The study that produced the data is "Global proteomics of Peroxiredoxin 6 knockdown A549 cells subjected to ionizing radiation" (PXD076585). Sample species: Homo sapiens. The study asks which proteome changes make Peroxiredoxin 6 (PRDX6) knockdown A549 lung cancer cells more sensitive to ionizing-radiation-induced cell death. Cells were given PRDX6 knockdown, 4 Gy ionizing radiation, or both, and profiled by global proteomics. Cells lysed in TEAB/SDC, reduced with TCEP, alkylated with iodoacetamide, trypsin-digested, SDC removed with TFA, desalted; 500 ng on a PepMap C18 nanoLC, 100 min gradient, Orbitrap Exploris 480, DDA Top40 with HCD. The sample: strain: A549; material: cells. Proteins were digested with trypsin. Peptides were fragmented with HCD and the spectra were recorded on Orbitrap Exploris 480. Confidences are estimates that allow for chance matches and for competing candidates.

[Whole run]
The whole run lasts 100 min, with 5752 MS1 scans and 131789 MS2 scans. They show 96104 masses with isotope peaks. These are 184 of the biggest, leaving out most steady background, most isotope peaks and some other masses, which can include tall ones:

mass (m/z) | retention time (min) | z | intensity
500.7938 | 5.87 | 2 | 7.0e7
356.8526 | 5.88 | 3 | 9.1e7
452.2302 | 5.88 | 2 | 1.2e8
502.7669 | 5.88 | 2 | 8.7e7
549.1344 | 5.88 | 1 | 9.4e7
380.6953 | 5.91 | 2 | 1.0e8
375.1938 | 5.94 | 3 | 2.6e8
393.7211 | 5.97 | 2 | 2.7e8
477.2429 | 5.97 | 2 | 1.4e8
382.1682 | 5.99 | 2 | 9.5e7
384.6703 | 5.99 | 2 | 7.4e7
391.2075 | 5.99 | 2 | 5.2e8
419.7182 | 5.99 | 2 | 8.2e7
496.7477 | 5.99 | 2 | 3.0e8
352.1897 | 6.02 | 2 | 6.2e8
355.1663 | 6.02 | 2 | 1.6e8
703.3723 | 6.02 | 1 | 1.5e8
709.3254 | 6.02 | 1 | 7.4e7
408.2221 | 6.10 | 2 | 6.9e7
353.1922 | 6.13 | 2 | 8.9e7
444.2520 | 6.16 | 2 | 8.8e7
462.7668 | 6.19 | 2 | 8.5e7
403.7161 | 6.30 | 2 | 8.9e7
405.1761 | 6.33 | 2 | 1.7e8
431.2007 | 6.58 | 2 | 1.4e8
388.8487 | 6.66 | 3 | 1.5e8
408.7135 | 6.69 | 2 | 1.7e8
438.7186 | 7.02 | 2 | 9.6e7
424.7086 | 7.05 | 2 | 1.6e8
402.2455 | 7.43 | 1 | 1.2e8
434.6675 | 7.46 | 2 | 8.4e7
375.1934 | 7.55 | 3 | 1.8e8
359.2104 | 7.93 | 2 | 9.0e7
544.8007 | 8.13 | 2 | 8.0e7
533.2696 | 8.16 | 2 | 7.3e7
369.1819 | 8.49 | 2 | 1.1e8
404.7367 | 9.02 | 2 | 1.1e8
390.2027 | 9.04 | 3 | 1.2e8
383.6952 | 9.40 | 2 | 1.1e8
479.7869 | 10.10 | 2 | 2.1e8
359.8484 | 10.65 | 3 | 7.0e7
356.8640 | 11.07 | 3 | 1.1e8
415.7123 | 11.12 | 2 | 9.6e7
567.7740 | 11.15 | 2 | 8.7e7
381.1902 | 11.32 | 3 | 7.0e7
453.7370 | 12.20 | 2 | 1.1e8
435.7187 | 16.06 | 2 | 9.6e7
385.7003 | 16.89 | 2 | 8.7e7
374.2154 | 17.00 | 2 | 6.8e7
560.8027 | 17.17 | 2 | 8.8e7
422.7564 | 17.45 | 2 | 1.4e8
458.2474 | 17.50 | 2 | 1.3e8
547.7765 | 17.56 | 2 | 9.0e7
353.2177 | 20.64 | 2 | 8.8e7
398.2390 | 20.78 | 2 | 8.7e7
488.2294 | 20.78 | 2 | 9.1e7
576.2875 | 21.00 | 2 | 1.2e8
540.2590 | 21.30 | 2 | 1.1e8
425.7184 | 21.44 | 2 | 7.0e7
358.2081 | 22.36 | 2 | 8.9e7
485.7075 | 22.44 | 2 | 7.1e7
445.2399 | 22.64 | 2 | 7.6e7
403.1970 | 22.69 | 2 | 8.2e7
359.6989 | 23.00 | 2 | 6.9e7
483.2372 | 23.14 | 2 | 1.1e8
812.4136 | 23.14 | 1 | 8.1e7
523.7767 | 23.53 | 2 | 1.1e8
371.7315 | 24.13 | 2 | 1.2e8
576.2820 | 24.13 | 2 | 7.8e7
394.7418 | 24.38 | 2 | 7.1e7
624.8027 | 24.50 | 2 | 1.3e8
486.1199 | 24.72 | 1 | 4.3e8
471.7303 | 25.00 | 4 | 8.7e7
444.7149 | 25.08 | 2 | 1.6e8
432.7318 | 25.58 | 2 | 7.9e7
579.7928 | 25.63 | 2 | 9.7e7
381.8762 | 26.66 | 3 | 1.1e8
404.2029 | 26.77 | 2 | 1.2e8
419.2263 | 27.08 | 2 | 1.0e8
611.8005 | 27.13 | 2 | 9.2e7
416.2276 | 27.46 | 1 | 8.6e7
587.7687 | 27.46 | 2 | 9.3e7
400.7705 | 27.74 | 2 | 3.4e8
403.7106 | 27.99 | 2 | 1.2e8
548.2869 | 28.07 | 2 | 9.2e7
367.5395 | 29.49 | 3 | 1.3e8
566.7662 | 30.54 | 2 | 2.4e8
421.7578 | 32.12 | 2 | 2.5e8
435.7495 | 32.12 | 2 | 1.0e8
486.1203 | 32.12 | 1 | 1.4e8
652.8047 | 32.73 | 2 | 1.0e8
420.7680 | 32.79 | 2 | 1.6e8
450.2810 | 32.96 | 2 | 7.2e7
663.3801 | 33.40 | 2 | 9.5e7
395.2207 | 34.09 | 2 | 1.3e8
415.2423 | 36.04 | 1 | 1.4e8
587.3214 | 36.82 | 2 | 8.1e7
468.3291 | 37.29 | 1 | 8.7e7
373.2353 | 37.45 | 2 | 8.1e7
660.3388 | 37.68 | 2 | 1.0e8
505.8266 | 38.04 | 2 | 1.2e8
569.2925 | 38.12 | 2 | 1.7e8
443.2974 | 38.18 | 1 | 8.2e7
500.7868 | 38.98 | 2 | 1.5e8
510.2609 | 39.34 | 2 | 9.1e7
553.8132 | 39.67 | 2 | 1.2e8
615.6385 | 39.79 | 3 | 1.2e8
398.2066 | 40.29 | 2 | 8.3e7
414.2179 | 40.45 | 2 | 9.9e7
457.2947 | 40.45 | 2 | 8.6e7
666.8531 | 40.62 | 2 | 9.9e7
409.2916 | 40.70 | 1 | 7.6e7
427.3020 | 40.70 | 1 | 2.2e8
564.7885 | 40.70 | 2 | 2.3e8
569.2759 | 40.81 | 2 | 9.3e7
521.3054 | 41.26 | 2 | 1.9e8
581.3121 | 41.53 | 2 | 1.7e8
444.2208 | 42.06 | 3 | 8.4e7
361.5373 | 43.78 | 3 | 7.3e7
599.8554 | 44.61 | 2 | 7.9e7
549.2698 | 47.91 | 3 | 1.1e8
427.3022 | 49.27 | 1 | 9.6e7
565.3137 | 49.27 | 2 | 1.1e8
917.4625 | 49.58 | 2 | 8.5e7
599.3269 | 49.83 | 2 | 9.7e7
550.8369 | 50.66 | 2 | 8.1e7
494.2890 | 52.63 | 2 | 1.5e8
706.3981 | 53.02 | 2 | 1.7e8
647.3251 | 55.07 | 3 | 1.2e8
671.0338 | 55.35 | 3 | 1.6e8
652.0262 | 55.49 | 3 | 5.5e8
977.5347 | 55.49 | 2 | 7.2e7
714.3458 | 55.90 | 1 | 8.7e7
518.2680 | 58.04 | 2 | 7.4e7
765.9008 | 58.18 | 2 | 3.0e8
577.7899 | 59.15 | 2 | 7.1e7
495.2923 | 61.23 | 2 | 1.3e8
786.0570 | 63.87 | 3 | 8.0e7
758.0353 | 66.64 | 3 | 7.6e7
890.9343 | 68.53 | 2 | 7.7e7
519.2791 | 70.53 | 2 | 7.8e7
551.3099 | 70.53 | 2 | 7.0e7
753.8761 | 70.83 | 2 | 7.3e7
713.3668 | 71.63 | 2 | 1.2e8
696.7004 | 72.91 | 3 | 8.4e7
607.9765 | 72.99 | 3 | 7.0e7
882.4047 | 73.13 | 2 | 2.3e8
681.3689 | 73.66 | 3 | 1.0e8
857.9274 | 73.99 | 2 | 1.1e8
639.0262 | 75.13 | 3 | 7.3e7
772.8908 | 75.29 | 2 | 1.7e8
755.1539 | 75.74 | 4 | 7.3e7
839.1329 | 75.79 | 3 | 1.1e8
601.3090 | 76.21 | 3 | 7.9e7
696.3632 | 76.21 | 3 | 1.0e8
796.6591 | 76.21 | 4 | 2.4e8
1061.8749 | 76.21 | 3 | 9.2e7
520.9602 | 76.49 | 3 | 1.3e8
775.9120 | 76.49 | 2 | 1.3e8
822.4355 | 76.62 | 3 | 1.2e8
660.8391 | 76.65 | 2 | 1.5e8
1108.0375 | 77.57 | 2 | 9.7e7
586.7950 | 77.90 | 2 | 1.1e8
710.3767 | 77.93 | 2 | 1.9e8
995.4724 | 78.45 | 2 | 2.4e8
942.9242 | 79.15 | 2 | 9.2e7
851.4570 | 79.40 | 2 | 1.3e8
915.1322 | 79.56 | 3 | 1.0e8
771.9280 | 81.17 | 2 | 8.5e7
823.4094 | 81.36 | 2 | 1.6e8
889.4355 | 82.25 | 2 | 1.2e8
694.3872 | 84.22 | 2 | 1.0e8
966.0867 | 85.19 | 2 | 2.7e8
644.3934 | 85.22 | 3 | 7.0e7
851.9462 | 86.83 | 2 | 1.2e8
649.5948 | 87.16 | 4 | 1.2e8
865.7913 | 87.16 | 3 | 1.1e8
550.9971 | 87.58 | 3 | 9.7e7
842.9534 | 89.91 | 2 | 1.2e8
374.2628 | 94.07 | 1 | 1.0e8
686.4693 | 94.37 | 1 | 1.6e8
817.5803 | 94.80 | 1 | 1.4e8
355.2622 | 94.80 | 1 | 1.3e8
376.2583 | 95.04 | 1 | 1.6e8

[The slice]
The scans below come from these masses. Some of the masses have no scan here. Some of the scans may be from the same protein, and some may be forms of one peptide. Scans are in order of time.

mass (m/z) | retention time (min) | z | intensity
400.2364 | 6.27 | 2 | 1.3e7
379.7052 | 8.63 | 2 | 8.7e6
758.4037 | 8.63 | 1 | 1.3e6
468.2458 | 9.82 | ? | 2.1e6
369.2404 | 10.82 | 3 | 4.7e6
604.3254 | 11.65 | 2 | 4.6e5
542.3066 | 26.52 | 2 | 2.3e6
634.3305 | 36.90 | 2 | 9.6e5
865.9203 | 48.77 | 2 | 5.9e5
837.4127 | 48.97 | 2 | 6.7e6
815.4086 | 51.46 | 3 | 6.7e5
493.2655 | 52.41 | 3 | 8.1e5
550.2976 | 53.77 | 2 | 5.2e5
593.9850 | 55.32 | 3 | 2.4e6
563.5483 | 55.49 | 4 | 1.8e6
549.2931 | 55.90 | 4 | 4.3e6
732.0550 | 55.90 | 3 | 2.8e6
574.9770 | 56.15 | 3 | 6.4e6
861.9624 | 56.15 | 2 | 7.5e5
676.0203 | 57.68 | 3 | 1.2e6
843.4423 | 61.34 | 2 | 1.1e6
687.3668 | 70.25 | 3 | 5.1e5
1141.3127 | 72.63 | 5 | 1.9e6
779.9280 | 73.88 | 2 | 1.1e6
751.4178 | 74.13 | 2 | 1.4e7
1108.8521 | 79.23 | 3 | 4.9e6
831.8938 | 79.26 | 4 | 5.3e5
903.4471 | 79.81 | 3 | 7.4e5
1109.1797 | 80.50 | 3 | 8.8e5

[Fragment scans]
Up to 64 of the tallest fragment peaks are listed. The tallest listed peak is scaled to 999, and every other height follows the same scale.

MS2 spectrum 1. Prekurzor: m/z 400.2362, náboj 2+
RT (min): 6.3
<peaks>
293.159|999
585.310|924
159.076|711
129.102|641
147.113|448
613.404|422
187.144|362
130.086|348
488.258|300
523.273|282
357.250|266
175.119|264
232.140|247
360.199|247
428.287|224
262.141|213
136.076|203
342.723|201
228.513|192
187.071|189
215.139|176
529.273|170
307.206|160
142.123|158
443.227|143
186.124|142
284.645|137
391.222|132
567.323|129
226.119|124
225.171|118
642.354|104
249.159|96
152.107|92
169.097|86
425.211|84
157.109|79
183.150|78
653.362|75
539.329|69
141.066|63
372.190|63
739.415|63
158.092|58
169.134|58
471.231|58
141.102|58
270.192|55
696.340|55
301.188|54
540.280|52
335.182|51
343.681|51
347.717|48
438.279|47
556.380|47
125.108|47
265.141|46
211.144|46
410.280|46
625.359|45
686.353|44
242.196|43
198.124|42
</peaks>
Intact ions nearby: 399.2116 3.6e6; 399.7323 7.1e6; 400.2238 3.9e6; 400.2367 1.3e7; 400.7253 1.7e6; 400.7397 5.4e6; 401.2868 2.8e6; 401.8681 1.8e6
Possible peptides:
#1 DAGKAPLK - confident
From: Filamin-B (FLNB, O75369)
Peak identities:
m/z 129.10: y1-H2O
m/z 130.09: y1-NH3
m/z 147.11: y1
m/z 159.08: a2
m/z 187.07: b2
m/z 307.21: y6 2+
m/z 342.72: y7 2+
m/z 357.25: y3
m/z 372.19: b4
m/z 425.21: b5-H2O
m/z 428.29: y4
m/z 443.23: b5
m/z 540.28: b6
m/z 556.38: y5
m/z 613.40: y6
m/z 653.36: b7

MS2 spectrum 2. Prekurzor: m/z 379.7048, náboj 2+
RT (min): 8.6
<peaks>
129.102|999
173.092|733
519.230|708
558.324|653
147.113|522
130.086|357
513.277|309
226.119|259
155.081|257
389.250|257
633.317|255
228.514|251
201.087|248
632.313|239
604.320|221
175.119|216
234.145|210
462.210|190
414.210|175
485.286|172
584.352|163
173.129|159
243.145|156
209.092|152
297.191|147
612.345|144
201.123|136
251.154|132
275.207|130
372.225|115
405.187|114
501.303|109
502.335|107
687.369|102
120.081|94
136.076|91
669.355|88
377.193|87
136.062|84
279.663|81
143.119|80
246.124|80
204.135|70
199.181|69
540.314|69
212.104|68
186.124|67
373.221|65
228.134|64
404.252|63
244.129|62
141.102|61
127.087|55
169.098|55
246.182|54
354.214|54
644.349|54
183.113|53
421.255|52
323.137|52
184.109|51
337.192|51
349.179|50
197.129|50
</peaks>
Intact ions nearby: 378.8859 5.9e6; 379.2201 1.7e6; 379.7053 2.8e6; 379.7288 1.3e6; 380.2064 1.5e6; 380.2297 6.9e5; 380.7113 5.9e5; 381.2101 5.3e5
Possible peptides:
#1 AEGPGLSK - confident
From: Filamin-B (FLNB, O75369)
Peak identities:
m/z 129.10: y1-H2O
m/z 130.09: y1-NH3
m/z 147.11: y1
m/z 173.09: a2
m/z 201.09: b2
m/z 212.10: internal GPG
m/z 234.15: y2
m/z 251.15: y5 2+
m/z 279.66: y6 2+
m/z 404.25: y4
m/z 501.30: y5
m/z 540.31: y6-H2O
m/z 558.32: y6
m/z 669.36: y7-H2O
m/z 687.37: y7

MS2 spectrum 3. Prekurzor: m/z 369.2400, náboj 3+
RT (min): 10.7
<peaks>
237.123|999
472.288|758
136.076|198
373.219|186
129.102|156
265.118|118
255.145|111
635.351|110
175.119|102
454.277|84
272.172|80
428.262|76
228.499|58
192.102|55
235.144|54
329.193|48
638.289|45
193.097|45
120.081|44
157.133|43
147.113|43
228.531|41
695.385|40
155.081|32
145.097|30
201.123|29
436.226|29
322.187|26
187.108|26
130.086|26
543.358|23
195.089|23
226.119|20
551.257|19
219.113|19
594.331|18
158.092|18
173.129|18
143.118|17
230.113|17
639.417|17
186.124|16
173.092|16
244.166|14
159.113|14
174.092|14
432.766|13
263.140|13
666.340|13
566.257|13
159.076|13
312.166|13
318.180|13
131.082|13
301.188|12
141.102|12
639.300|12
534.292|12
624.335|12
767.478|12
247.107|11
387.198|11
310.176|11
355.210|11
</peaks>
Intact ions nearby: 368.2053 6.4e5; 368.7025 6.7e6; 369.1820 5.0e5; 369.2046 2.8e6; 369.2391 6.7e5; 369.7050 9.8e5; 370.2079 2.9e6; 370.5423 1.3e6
Possible peptides:
#1 LKPGAPLK[+57.0215]PK - doubtful
From: Filamin-B (FLNB, O75369), if the peptide is right
Peak identities:
m/z 129.10: y1-H2O
m/z 130.09: y1-NH3
m/z 147.11: y1
m/z 244.17: y2
m/z 432.77: y8 2+
m/z 639.42: y5
m/z 767.48: y7

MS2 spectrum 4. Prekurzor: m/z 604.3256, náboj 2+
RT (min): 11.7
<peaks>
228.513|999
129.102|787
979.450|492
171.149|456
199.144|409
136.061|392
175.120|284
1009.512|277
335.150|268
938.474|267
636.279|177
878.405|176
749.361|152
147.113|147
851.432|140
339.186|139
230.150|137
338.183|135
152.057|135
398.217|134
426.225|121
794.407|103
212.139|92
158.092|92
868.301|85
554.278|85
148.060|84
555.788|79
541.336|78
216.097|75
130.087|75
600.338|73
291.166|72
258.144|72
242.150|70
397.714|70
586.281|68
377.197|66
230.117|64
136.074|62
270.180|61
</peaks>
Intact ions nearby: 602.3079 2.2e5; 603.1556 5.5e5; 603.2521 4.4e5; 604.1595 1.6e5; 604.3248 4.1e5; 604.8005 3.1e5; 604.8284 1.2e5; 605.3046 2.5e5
Possible peptides:
#1 VVASGPGLEH[+57.0215]GK - leaning
From: Filamin-B (FLNB, O75369), if the peptide is right
Peak identities:
m/z 129.10: y1-H2O
m/z 130.09: y1-NH3
m/z 147.11: y1
m/z 171.15: a2
m/z 199.14: b2
m/z 216.10: internal ASG
m/z 258.14: internal VAS
m/z 270.18: b3
m/z 397.71: y7 2+
m/z 398.22: y3
m/z 426.23: y8 2+
m/z 794.41: y7
m/z 851.43: y8
m/z 938.47: y9
m/z 1009.51: y10

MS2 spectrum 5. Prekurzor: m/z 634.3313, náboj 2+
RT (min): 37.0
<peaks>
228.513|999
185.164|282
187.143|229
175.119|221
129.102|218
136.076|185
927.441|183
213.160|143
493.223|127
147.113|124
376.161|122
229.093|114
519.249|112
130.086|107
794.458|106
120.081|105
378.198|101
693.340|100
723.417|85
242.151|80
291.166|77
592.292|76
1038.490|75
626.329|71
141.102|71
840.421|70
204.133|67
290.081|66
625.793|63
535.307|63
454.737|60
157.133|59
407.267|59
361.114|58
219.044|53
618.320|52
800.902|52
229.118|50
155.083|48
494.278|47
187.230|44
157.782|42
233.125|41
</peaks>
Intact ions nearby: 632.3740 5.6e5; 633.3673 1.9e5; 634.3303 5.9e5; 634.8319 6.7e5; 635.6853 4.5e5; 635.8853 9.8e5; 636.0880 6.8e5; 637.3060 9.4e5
Possible peptides: unidentified

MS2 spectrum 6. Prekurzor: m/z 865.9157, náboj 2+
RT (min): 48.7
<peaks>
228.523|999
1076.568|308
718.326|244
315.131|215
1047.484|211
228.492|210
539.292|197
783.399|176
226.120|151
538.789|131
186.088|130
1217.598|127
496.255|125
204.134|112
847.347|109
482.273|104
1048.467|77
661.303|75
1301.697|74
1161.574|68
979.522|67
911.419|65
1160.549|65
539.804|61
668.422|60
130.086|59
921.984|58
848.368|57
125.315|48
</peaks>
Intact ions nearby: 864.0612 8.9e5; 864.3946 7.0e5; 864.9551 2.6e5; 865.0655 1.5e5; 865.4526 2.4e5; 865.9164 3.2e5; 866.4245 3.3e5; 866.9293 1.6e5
Possible peptides:
#1 GAGTGGLGLTVEGPC[+57.0215]EAK[+57.0215] - doubtful
#2 GAGTGGLGLTVEGPC[+57.0215]E[+57.0215]AK - doubtful
Same sequence; the site is what is uncertain.
From: Filamin-B (FLNB, O75369) (or a close relative), if the peptide is right
Peak identities under the best match:
m/z 186.09: b3
m/z 204.13: y1
m/z 496.26: b7-H2O
m/z 661.30: y5
m/z 718.33: y6
m/z 847.35: y7
m/z 1047.48: y9
m/z 1160.55: y10
m/z 1217.60: y11

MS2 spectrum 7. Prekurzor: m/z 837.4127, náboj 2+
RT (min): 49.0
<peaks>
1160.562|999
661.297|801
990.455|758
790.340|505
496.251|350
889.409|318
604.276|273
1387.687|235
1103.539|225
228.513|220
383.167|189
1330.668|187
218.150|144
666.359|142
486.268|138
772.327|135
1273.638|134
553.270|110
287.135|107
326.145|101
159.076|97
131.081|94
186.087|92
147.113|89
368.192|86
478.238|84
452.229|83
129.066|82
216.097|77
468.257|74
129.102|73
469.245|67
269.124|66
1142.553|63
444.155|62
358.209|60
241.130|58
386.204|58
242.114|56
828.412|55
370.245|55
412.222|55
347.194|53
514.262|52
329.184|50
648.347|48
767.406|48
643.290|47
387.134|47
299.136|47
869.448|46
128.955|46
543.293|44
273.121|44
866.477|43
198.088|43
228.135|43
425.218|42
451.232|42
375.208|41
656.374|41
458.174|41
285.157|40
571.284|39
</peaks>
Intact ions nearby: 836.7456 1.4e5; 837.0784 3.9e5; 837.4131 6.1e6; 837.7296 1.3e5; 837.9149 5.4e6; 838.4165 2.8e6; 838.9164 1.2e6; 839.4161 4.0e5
Possible peptides:
#1 GAGTGGLGLTVEGPC[+57.0215]EAK - confident
From: Filamin-B (FLNB, O75369) (or a close relative)
Peak identities:
m/z 129.07: b2
m/z 129.10: y1-H2O
m/z 131.08: internal GT-CO
m/z 147.11: y1
m/z 159.08: internal GT
m/z 186.09: b3
m/z 198.09: internal GTG-H2O
m/z 216.10: internal GTG
m/z 218.15: y2
m/z 228.14: internal GGL
m/z 269.12: b4-H2O
m/z 273.12: internal GTGG
m/z 285.16: internal GGLG
m/z 287.14: b4
m/z 326.15: b5-H2O
m/z 329.18: y3-H2O
m/z 347.19: y3
m/z 383.17: b6-H2O
m/z 387.13: internal PC[+57.0215]E
m/z 444.16: internal EGPC[+57.0215]
m/z 458.17: internal PC[+57.0215]EA
m/z 486.27: a7
m/z 496.25: b7-H2O
m/z 514.26: b7
m/z 553.27: b8-H2O
m/z 571.28: b8
m/z 604.28: y5
m/z 643.29: y6-H2O
m/z 661.30: y6
m/z 666.36: b9-H2O
m/z 767.41: b10-H2O
m/z 772.33: y7-H2O
m/z 790.34: y7
m/z 828.41: parent-H2O 2+
m/z 866.48: b11-H2O
m/z 889.41: y8
m/z 990.46: y9
m/z 1103.54: y10
m/z 1142.55: y11-H2O
m/z 1160.56: y11
m/z 1273.64: y12
m/z 1330.67: y13
m/z 1387.69: y14

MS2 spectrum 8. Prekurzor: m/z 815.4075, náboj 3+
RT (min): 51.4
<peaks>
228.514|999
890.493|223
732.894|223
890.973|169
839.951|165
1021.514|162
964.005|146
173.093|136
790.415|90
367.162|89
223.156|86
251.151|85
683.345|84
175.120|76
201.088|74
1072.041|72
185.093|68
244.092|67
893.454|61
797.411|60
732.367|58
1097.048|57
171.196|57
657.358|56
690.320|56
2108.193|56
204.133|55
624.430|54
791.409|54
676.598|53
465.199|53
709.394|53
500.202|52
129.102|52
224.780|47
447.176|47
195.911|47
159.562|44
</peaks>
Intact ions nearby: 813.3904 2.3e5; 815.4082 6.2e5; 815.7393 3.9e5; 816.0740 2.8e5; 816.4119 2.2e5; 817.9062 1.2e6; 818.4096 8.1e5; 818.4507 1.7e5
Possible peptides:
#1 EATTDFTVDSRPLTQVGGDH[+57.0215]IK - doubtful
#2 EATTDFTVDSRPLTQVGGD[+57.0215]HIK - doubtful
#3 EATTDFTVDSRPLTQVGGDHIK[+57.0215] - doubtful
Same sequence; the site is what is uncertain.
From: Filamin-B (FLNB, O75369), if the peptide is right
Peak identities under the best match:
m/z 129.10: y1-H2O
m/z 173.09: a2
m/z 201.09: b2
m/z 465.20: internal TTDF
m/z 500.20: b5-H2O
m/z 683.35: y6
m/z 732.89: y13 2+
m/z 790.42: y14 2+
m/z 839.95: y15 2+
m/z 893.45: y8-NH3
m/z 964.01: y17 2+
m/z 1021.51: y18 2+
m/z 1072.04: y19 2+

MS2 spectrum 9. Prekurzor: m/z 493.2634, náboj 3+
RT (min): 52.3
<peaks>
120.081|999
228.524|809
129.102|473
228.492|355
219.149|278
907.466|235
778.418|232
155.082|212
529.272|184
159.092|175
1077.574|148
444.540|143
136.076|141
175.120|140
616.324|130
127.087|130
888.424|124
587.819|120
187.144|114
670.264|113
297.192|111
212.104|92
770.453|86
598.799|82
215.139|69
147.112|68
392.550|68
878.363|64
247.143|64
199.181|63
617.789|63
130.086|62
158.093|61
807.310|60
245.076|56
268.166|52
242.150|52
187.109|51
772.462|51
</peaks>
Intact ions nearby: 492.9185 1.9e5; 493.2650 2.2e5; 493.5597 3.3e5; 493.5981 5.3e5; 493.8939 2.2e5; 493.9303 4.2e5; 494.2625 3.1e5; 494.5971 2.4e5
Possible peptides:
#1 VFGPGIEGK[+57.0215]DVFR - tentative
#2 VFGPGIEGKD[+57.0215]VFR - doubtful
Same sequence; the site is what is uncertain.
From: Filamin-B (FLNB, O75369), if the peptide is right
Peak identities under the best match:
m/z 120.08: Imm-F
m/z 158.09: y1-NH3
m/z 175.12: y1
m/z 212.10: internal GPG
m/z 219.15: a2
m/z 247.14: b2
m/z 268.17: internal PGI
m/z 529.27: b10 2+
m/z 587.82: y10 2+
m/z 616.32: y11 2+
m/z 778.42: y6
m/z 907.47: y7
m/z 1077.57: y9

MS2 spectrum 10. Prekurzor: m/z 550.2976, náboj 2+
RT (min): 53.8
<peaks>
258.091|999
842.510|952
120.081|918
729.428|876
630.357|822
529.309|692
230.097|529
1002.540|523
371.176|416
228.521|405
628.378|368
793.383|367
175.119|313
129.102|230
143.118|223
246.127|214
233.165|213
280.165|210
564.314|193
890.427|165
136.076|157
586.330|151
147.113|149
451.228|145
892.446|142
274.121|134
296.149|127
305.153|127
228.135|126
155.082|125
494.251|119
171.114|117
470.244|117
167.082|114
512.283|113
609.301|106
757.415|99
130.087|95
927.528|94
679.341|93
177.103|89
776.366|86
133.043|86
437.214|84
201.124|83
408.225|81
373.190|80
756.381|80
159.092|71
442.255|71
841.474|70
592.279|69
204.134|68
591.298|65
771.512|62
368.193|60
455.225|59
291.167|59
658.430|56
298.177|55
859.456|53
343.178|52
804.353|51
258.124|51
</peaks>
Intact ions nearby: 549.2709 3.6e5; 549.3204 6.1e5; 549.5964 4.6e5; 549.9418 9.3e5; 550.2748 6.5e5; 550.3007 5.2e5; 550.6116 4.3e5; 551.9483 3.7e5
Possible peptides:
#1 PC[+57.0215]LVTPVTGR - confident
From: Filamin-B (FLNB, O75369)
Peak identities:
m/z 133.04: Imm-C(cam)
m/z 175.12: y1
m/z 201.12: internal VT
m/z 230.10: a2
m/z 246.13: internal C[+57.0215]L-CO
m/z 258.09: b2
m/z 274.12: internal C[+57.0215]L
m/z 280.17: internal VTP-H2O
m/z 298.18: internal VTP
m/z 343.18: a3
m/z 371.18: b3
m/z 373.19: internal C[+57.0215]LV
m/z 470.24: b4
m/z 512.28: y5-NH3
m/z 529.31: y5
m/z 630.36: y6
m/z 729.43: y7
m/z 842.51: y8
m/z 1002.54: y9

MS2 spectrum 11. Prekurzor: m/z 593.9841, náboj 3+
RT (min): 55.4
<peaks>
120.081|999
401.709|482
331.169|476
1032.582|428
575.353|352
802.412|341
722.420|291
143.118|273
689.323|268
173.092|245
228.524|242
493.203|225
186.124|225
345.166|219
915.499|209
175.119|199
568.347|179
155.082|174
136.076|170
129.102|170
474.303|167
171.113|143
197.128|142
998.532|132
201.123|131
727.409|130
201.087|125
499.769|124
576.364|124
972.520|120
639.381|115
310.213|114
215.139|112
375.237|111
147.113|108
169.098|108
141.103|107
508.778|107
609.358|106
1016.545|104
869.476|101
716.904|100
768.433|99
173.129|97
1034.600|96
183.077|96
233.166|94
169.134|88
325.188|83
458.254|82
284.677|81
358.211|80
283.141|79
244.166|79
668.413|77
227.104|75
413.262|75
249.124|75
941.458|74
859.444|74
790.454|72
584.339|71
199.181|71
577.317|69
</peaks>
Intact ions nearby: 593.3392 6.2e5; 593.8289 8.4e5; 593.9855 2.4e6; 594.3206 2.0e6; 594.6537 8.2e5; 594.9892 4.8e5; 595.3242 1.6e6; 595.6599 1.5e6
Possible peptides:
#1 EAFTNK[+57.0215]PNVFTVVTR - fairly confident
From: Filamin-B (FLNB, O75369)
Peak identities:
m/z 120.08: Imm-F
m/z 173.09: a2
m/z 175.12: y1
m/z 183.08: b2-H2O
m/z 201.09: b2
m/z 358.21: y3-NH3
m/z 375.24: y3
m/z 474.30: y4
m/z 575.35: y5
m/z 609.36: y10 2+
m/z 716.90: y12 2+
m/z 722.42: y6
m/z 941.46: b8-H2O
m/z 1032.58: y9

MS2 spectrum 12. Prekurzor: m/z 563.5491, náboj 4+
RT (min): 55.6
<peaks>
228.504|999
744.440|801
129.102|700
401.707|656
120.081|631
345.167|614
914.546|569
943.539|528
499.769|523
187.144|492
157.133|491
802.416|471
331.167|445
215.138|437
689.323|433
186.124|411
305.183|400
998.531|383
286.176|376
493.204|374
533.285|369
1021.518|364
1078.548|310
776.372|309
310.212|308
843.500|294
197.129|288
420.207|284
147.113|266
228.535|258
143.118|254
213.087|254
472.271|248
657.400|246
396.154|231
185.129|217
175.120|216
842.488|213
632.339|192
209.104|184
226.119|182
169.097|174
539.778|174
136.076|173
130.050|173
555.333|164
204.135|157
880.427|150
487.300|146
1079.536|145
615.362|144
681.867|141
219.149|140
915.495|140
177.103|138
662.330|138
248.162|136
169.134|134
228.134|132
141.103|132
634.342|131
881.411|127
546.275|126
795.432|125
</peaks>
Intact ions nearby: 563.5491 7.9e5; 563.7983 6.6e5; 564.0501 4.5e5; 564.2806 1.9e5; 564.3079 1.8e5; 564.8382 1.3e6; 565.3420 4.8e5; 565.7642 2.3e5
Possible peptides:
#1 AHGPGLEGGLVGKPAEFTID[+57.0215]TK - doubtful
#2 AHGPGLEGGLVGKPAE[+57.0215]FTIDTK - doubtful
#3 AHGPGLEGGLVGKPAEFTIDTK[+57.0215] - doubtful
Same sequence; the site is what is uncertain.
From: Filamin-B (FLNB, O75369), if the peptide is right
Peak identities under the best match:
m/z 120.08: Imm-F
m/z 129.10: y1-H2O
m/z 147.11: y1
m/z 209.10: b2
m/z 228.13: internal GGL
m/z 248.16: y2
m/z 345.17: b4-H2O
m/z 420.21: b5
m/z 533.29: b6
m/z 539.78: y9 2+
m/z 632.34: y11 2+
m/z 634.34: y5
m/z 662.33: b7
m/z 681.87: y12 2+
m/z 776.37: b9
m/z 795.43: y15 2+
m/z 1078.55: y9

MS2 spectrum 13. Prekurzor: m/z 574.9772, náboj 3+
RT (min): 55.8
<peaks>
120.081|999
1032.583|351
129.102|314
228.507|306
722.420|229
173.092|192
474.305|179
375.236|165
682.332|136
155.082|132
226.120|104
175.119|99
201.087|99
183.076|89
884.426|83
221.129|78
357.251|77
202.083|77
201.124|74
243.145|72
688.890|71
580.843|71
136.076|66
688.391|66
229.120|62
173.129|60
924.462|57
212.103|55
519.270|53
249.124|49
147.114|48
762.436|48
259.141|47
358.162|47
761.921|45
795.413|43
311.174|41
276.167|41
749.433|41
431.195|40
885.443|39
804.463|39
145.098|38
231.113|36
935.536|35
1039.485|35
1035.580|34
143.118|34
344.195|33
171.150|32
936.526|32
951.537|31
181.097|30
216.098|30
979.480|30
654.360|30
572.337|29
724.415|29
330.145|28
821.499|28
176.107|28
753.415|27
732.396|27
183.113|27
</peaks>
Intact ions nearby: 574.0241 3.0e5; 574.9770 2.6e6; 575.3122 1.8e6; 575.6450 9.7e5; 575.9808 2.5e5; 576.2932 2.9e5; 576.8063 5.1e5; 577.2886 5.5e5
Relative to scan 11, this peptide measures about 57.02 Da lighter. The peaks in common include scan 11's b2, y1, y3, y4, y6 and y9. Shifted by that mass, divided by the ion's charge: scan 11's y10 2+ to 580.84, y12 2+ to 688.39.
Possible peptides:
#1 EAFTNKPNVFTVVTR - confident
From: Filamin-B (FLNB, O75369)
Peak identities:
m/z 120.08: Imm-F
m/z 173.09: a2
m/z 173.13: internal TV-CO
m/z 175.12: y1
m/z 183.08: b2-H2O
m/z 183.11: internal TV-H2O
m/z 201.09: b2
m/z 201.12: internal TV
m/z 212.10: internal PN
m/z 216.10: internal TN
m/z 221.13: internal FT-CO
m/z 231.11: internal FT-H2O
m/z 243.15: internal NK
m/z 249.12: internal FT
m/z 259.14: y2-NH3
m/z 276.17: y2
m/z 311.17: internal PNV
m/z 330.15: b3-H2O
m/z 344.20: internal TNK
m/z 375.24: y3
m/z 431.20: b4-H2O
m/z 474.31: y4
m/z 572.34: y10-NH3 2+
m/z 580.84: y10 2+
m/z 688.39: y12 2+
m/z 688.89: y12 2+ isotope
m/z 722.42: y6
m/z 753.42: y13-NH3 2+
m/z 761.92: y13 2+
m/z 804.46: y7-NH3
m/z 821.50: y7
m/z 884.43: b8-H2O
m/z 935.54: y8
m/z 1032.58: y9

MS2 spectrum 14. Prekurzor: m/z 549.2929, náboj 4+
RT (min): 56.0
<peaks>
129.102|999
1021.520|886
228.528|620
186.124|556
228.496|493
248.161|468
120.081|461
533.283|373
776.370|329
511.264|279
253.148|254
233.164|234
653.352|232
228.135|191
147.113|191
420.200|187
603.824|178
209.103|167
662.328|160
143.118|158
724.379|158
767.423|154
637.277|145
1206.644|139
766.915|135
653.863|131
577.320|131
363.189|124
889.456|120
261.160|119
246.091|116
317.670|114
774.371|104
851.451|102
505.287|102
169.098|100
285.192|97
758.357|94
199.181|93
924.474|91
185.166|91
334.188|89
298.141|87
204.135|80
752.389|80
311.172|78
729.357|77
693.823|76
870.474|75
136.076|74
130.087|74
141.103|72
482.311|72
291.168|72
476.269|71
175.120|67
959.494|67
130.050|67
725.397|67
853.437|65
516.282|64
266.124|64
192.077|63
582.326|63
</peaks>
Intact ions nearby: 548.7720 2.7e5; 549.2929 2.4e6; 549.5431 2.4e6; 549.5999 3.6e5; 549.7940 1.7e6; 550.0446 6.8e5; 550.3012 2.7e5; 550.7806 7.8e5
Possible peptides:
#1 AHGPGLEGGLVGKPAEFTIDTK - confident
From: Filamin-B (FLNB, O75369)
Peak identities:
m/z 120.08: Imm-F
m/z 129.10: y1-H2O
m/z 130.09: y1-NH3
m/z 141.10: internal PA-CO
m/z 147.11: y1
m/z 169.10: internal PA
m/z 186.12: internal GK
m/z 209.10: b2
m/z 228.14: internal GGL
m/z 248.16: y2
m/z 266.12: b3
m/z 285.19: internal VGK
m/z 298.14: internal PAE
m/z 363.19: y3
m/z 420.20: b5
m/z 476.27: y4
m/z 505.29: a6
m/z 511.26: y9 2+
m/z 533.28: b6
m/z 577.32: y5
m/z 603.82: y11 2+
m/z 653.35: y12 2+
m/z 662.33: b7
m/z 724.38: y6
m/z 758.36: b9-H2O
m/z 766.92: y15 2+
m/z 767.42: y15 2+ isotope
m/z 776.37: b9
m/z 853.44: y7
m/z 889.46: b10
m/z 924.47: y8
m/z 1021.52: y9
m/z 1206.64: y11

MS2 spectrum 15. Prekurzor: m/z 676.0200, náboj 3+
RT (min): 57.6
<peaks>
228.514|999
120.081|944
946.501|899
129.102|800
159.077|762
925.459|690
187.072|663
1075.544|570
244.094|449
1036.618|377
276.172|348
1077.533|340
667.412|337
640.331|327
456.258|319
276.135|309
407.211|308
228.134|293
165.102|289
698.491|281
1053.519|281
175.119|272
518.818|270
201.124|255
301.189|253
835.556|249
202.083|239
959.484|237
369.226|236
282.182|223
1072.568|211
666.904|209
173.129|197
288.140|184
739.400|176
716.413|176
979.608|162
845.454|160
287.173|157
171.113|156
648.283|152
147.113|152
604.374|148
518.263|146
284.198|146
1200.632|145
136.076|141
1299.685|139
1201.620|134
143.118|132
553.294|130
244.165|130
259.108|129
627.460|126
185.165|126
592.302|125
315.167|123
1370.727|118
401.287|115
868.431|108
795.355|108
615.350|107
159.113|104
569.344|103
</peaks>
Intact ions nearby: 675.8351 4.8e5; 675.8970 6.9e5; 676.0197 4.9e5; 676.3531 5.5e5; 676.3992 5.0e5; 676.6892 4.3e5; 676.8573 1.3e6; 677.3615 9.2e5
Possible peptides:
#1 DAGEGLLAVQITDQEGK[+57.0215]PK - tentative
#2 DAGEGLLAVQITDQE[+57.0215]GKPK - doubtful
Same sequence; the site is what is uncertain.
From: Filamin-B (FLNB, O75369), if the peptide is right
Peak identities under the best match:
m/z 129.10: y1-H2O
m/z 147.11: y1
m/z 159.08: a2
m/z 187.07: b2
m/z 244.09: b3
m/z 244.17: y2
m/z 592.30: y10-NH3 2+
m/z 615.35: y5
m/z 959.48: y8
m/z 1072.57: y9
m/z 1200.63: y10
m/z 1299.69: y11
m/z 1370.73: y12

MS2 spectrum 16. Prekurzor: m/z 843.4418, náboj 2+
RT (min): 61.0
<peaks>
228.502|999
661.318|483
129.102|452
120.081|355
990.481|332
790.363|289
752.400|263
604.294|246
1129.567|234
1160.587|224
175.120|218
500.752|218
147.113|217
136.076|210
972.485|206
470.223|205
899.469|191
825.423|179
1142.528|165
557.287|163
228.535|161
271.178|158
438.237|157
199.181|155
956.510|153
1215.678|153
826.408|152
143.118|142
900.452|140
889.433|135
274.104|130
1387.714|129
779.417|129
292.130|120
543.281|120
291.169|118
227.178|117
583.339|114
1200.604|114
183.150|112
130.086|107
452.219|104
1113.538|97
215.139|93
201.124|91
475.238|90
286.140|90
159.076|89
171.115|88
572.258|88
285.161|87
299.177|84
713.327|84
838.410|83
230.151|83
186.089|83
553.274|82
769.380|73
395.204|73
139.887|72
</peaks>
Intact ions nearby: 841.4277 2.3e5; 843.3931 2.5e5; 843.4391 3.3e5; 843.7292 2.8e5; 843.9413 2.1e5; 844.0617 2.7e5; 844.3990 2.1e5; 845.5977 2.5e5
Possible peptides:
#1 GAGIGGLGITVEGPSE[+57.0215]SK - tentative
From: Filamin-B (FLNB, O75369), if the peptide is right
Peak identities:
m/z 129.10: y1-H2O
m/z 130.09: y1-NH3
m/z 147.11: y1
m/z 186.09: b3
m/z 271.18: a4
m/z 286.14: internal VEG
m/z 299.18: b4
m/z 395.20: b6-H2O
m/z 543.28: y10-H2O 2+
m/z 604.29: y5
m/z 661.32: y6
m/z 779.42: y16 2+
m/z 790.36: y7
m/z 889.43: y8
m/z 990.48: y9
m/z 1160.59: y11
m/z 1387.71: y14

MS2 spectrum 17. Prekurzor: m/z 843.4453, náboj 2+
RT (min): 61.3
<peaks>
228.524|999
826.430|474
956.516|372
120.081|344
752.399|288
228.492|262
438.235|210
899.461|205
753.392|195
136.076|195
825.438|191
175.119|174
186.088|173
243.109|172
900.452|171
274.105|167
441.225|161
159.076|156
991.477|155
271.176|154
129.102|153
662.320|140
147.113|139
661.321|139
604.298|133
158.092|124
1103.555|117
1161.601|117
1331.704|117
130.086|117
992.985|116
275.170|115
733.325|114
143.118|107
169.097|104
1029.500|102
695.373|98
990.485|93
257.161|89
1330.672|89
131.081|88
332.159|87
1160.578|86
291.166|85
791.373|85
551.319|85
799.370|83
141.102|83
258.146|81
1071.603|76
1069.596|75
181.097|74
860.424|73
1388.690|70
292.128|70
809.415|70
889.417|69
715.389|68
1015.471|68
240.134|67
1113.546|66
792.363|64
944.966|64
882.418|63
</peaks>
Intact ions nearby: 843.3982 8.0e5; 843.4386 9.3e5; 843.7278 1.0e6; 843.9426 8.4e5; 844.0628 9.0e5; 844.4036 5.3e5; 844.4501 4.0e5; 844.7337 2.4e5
Possible peptides: none found

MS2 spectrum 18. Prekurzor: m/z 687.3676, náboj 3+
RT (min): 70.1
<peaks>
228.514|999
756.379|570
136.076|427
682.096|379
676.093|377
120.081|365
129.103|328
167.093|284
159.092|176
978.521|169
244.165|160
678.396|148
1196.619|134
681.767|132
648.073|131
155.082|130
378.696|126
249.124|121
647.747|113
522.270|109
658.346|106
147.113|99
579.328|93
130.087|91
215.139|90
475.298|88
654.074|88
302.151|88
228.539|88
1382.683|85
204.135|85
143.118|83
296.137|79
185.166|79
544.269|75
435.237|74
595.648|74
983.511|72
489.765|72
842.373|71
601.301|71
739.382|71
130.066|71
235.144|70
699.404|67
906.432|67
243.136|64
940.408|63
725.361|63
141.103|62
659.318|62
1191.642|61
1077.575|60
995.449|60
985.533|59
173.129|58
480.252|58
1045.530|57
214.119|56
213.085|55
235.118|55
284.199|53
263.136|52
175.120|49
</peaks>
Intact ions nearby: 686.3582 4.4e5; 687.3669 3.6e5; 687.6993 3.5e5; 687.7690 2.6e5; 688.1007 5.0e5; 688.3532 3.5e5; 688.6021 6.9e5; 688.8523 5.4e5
Possible peptides:
#1 H[+57.0215]TIAVVWGGVNIPHSPYR - leaning
From: Filamin-B (FLNB, O75369), if the peptide is right
Peak identities:
m/z 136.08: Imm-Y
m/z 159.09: Imm-W
m/z 167.09: a1
m/z 175.12: y1
m/z 214.12: internal GGV
m/z 284.20: internal IAV
m/z 296.14: b2
m/z 378.70: y6 2+
m/z 435.24: y3
m/z 480.25: b4
m/z 489.77: b9 2+
m/z 522.27: y4
m/z 579.33: b5
m/z 678.40: b6
m/z 756.38: y6
m/z 978.52: b9
m/z 983.51: y8
m/z 1077.58: b10
m/z 1191.64: b11
m/z 1196.62: y11
m/z 1382.68: y12

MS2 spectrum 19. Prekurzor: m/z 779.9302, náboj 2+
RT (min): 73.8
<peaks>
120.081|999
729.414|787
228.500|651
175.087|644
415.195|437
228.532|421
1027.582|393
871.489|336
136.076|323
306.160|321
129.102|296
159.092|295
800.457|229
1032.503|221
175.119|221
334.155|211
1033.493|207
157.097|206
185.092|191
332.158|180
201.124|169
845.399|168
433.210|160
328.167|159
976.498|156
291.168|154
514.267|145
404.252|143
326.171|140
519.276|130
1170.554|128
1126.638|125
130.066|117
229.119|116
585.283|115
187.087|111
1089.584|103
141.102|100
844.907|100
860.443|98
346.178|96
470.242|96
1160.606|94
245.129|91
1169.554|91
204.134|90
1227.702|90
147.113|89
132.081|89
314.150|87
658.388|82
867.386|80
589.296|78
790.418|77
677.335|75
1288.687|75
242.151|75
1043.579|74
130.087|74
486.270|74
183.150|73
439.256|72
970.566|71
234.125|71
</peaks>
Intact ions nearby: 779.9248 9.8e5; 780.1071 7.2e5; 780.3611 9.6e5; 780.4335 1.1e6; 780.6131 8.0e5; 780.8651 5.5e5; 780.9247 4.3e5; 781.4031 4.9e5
Possible peptides: no reliable match

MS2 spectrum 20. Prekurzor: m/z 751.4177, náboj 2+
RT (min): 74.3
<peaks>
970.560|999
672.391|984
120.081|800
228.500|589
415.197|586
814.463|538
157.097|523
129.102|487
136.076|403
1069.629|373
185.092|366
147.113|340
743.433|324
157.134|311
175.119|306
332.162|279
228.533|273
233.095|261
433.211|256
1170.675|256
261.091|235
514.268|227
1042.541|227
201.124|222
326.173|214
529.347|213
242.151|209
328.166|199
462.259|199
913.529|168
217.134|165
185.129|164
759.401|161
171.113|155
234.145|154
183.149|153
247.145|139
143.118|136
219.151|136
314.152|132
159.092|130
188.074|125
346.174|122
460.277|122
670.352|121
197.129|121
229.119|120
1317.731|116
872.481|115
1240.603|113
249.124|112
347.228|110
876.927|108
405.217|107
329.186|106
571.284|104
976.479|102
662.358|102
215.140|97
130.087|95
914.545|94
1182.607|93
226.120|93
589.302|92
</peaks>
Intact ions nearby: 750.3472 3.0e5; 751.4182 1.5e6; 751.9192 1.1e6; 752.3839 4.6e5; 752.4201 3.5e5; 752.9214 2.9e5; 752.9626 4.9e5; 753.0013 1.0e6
Possible peptides:
#1 SPFTVGVAAPLDLSK - confident
From: Filamin-B (FLNB, O75369)
Peak identities:
m/z 120.08: Imm-F
m/z 129.10: y1-H2O
m/z 130.09: y1-NH3
m/z 143.12: internal VA-CO
m/z 147.11: y1
m/z 157.10: a2
m/z 171.11: internal VA
m/z 185.09: b2
m/z 201.12: internal TV
m/z 229.12: internal LD
m/z 234.15: y2
m/z 242.15: internal VAA
m/z 249.12: internal FT
m/z 314.15: b3-H2O
m/z 326.17: internal PLD
m/z 328.17: internal PFT-H2O
m/z 332.16: b3
m/z 346.17: internal PFT
m/z 347.23: y3
m/z 415.20: b4-H2O
m/z 433.21: b4
m/z 462.26: y4
m/z 514.27: b5-H2O
m/z 571.28: b6-H2O
m/z 589.30: b6
m/z 670.35: b7-H2O
m/z 672.39: y6
m/z 743.43: y7
m/z 759.40: b8
m/z 814.46: y8
m/z 913.53: y9
m/z 970.56: y10
m/z 1069.63: y11
m/z 1170.68: y12
m/z 1317.73: y13

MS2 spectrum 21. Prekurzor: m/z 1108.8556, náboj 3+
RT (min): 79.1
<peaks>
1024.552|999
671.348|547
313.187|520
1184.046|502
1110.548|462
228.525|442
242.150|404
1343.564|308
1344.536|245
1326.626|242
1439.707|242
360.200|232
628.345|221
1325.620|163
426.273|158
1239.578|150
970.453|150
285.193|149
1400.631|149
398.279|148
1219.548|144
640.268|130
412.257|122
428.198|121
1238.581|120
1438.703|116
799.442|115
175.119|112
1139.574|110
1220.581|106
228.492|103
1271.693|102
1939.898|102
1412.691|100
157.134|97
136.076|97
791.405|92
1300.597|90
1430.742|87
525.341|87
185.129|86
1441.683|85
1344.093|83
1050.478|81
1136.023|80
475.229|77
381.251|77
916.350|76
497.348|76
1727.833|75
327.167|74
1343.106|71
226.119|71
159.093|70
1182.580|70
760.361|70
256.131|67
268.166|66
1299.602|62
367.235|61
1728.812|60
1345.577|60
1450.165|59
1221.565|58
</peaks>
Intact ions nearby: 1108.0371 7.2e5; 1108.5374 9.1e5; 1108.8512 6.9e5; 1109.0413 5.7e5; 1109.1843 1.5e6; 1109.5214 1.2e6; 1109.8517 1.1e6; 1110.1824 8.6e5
Possible peptides:
#1 ALGALVDSC[+57.0215]APGLC[+57.0215]PDWESWDPQKPVDNAR - confident
From: Filamin-B (FLNB, O75369)
Peak identities:
m/z 157.13: a2
m/z 159.09: Imm-W
m/z 175.12: y1
m/z 185.13: b2
m/z 226.12: internal PQ
m/z 242.15: b3
m/z 268.17: internal PGL
m/z 285.19: a4
m/z 313.19: b4
m/z 327.17: y6-H2O 2+
m/z 360.20: y3
m/z 398.28: a5
m/z 426.27: b5
m/z 428.20: internal PGLC[+57.0215]
m/z 475.23: y4
m/z 497.35: a6
m/z 525.34: b6
m/z 671.35: y6
m/z 799.44: y7
m/z 970.45: y16 2+
m/z 1024.55: y9
m/z 1050.48: y17 2+
m/z 1139.57: y10
m/z 1184.05: y20 2+
m/z 1219.55: y21 2+
m/z 1299.60: y22 2+
m/z 1343.11: y23 2+
m/z 1400.63: y24 2+
m/z 1412.69: y12
m/z 1450.17: y25 2+
m/z 1727.83: y14
m/z 1939.90: y16
Probably mixed in: DLYANTVLSGGTTMYPGIADR/2 at m/z 1108.04, with y6 628.35, y7 791.41, y12 1238.58, y13 1325.62, y14 1438.70

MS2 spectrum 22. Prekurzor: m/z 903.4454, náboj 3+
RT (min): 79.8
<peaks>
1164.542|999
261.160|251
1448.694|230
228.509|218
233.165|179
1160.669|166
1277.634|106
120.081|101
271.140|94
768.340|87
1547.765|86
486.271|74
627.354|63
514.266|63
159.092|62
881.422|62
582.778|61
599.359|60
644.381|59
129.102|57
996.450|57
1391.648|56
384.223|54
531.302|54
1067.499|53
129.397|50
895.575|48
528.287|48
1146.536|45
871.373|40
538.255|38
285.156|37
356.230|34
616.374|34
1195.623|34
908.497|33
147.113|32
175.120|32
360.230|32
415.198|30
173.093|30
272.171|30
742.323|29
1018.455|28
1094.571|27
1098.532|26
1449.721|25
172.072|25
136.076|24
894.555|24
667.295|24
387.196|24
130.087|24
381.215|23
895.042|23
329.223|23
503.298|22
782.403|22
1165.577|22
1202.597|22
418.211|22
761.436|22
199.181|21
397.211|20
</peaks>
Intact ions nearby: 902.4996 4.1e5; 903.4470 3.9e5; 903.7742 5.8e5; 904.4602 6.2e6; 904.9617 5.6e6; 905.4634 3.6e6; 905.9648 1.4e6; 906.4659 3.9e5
Possible peptides:
#1 VTRDEGGNQQDEAITWFNVIYPR - fairly confident
From: Bifunctional arginine demethylase and lysyl-hydroxylase JMJD6 (JMJD6, Q6NYC1)
Peak identities:
m/z 120.08: Imm-F
m/z 136.08: Imm-Y
m/z 159.09: Imm-W
m/z 175.12: y1
m/z 272.17: y2
m/z 329.22: a3
m/z 381.22: y6 2+
m/z 415.20: b8 2+
m/z 418.21: y3-NH3
m/z 531.30: y4-NH3
m/z 761.44: y6
m/z 908.50: y7
m/z 1067.50: b10-H2O
m/z 1094.57: y8
m/z 1195.62: y9

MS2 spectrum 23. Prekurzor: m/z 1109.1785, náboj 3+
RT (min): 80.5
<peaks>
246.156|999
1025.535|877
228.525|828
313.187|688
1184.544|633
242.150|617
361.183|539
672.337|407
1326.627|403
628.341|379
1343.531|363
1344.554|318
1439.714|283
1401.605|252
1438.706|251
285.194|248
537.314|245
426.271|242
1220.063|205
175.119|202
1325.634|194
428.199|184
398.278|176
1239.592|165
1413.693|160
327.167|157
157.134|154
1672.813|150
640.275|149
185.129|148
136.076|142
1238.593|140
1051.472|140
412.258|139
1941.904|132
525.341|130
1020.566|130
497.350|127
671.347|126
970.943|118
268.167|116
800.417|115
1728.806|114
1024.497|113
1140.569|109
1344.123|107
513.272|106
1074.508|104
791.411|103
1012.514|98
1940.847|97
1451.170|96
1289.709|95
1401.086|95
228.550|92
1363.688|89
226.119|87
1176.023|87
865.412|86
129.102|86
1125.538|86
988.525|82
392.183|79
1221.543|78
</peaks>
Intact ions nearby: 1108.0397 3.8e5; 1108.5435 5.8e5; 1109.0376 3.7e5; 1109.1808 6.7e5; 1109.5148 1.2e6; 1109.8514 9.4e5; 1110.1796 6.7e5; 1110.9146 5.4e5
Relative to scan 21, the neutral mass is about 0.97 Da heavier. Shared peaks include scan 21's b2, b3, b4, b5, b6 and y1. Shifted by that mass: that scan's y7 to 800.42, y9 to 1025.54, y10 to 1140.57, y14 to 1728.81, y16 to 1940.85.
Possible peptides:
#1 ALGALVDSC[+57.0215]APGLC[+57.0215]PDWESWDPQKPVDN[+0.9840]AR - confident
From: Filamin-B (FLNB, O75369)
Peak identities:
m/z 157.13: a2
m/z 175.12: y1
m/z 185.13: b2
m/z 226.12: internal PQ
m/z 242.15: b3
m/z 246.16: y2
m/z 268.17: internal PGL
m/z 285.19: a4
m/z 313.19: b4
m/z 361.18: y3
m/z 398.28: a5
m/z 426.27: b5
m/z 428.20: internal PGLC[+57.0215]
m/z 513.27: y9 2+
m/z 525.34: b6
m/z 640.28: internal PGLC[+57.0215]PD
m/z 672.34: y6
m/z 800.42: y7
m/z 970.94: y16 2+
m/z 1025.54: y9
m/z 1140.57: y10
m/z 1176.02: y20-NH3 2+
m/z 1184.54: y20 2+
m/z 1220.06: y21 2+
m/z 1326.63: y11
m/z 1401.09: y24 2+
m/z 1413.69: y12
m/z 1728.81: y14
m/z 1940.85: y16

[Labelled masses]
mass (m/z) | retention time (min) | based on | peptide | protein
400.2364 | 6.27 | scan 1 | DAGKAPLK | FLNB
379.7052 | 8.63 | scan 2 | AEGPGLSK | FLNB
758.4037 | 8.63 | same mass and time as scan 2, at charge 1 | AEGPGLSK | FLNB
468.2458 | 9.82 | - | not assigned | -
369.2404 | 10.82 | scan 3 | LKPGAPLK[+57.0215]PK (only a guess) | FLNB, if the peptide is right
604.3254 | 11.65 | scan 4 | VVASGPGLEH[+57.0215]GK (uncertain) | FLNB, if the peptide is right
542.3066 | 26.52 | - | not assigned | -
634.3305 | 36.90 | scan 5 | not assigned | -
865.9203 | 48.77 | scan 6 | GAGTGGLGLTVEGPC[+57.0215]EAK[+57.0215] (only a guess) | FLNB (or a close relative), if the peptide is right
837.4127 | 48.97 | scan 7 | GAGTGGLGLTVEGPC[+57.0215]EAK | FLNB (or a close relative)
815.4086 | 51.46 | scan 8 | EATTDFTVDSRPLTQVGGDH[+57.0215]IK (only a guess) | FLNB, if the peptide is right
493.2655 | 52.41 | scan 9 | VFGPGIEGK[+57.0215]DVFR (only a guess) | FLNB, if the peptide is right
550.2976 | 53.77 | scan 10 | PC[+57.0215]LVTPVTGR | FLNB
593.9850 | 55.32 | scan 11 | EAFTNK[+57.0215]PNVFTVVTR | FLNB
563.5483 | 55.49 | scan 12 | AHGPGLEGGLVGKPAEFTID[+57.0215]TK (only a guess) | FLNB, if the peptide is right
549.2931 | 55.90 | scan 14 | AHGPGLEGGLVGKPAEFTIDTK | FLNB
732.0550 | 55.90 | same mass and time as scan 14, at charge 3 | AHGPGLEGGLVGKPAEFTIDTK | FLNB
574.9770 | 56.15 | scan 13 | EAFTNKPNVFTVVTR | FLNB
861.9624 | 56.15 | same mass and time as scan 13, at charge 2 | EAFTNKPNVFTVVTR | FLNB
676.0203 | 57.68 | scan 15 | DAGEGLLAVQITDQEGK[+57.0215]PK (uncertain) | FLNB, if the peptide is right
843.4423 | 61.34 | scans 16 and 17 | GAGIGGLGITVEGPSE[+57.0215]SK (uncertain) | FLNB, if the peptide is right
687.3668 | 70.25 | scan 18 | H[+57.0215]TIAVVWGGVNIPHSPYR (uncertain) | FLNB, if the peptide is right
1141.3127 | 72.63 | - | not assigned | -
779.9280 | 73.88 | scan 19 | not assigned | -
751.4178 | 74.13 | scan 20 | SPFTVGVAAPLDLSK | FLNB
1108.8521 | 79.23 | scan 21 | ALGALVDSC[+57.0215]APGLC[+57.0215]PDWESWDPQKPVDNAR | FLNB
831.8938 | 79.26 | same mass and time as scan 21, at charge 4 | ALGALVDSC[+57.0215]APGLC[+57.0215]PDWESWDPQKPVDNAR | FLNB
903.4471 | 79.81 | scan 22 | VTRDEGGNQQDEAITWFNVIYPR | JMJD6
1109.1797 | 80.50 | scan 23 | ALGALVDSC[+57.0215]APGLC[+57.0215]PDWESWDPQKPVDN[+0.9840]AR | FLNB

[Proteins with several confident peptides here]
- Scans 1, 2, 7, 10, 11, 13, 14, 20, 21 and 23: 8 peptides of Filamin-B (FLNB, O75369). These scans cover residues 170-199, 674-681, 850-857, 932-946, 990-999, 1045-1084 and 1340-1354 of its 2602 residues. 1 of the peptides could also come from a close relative. Scans 3, 4, 6, 8, 9, 12, 15, 16 and 18 may belong here too.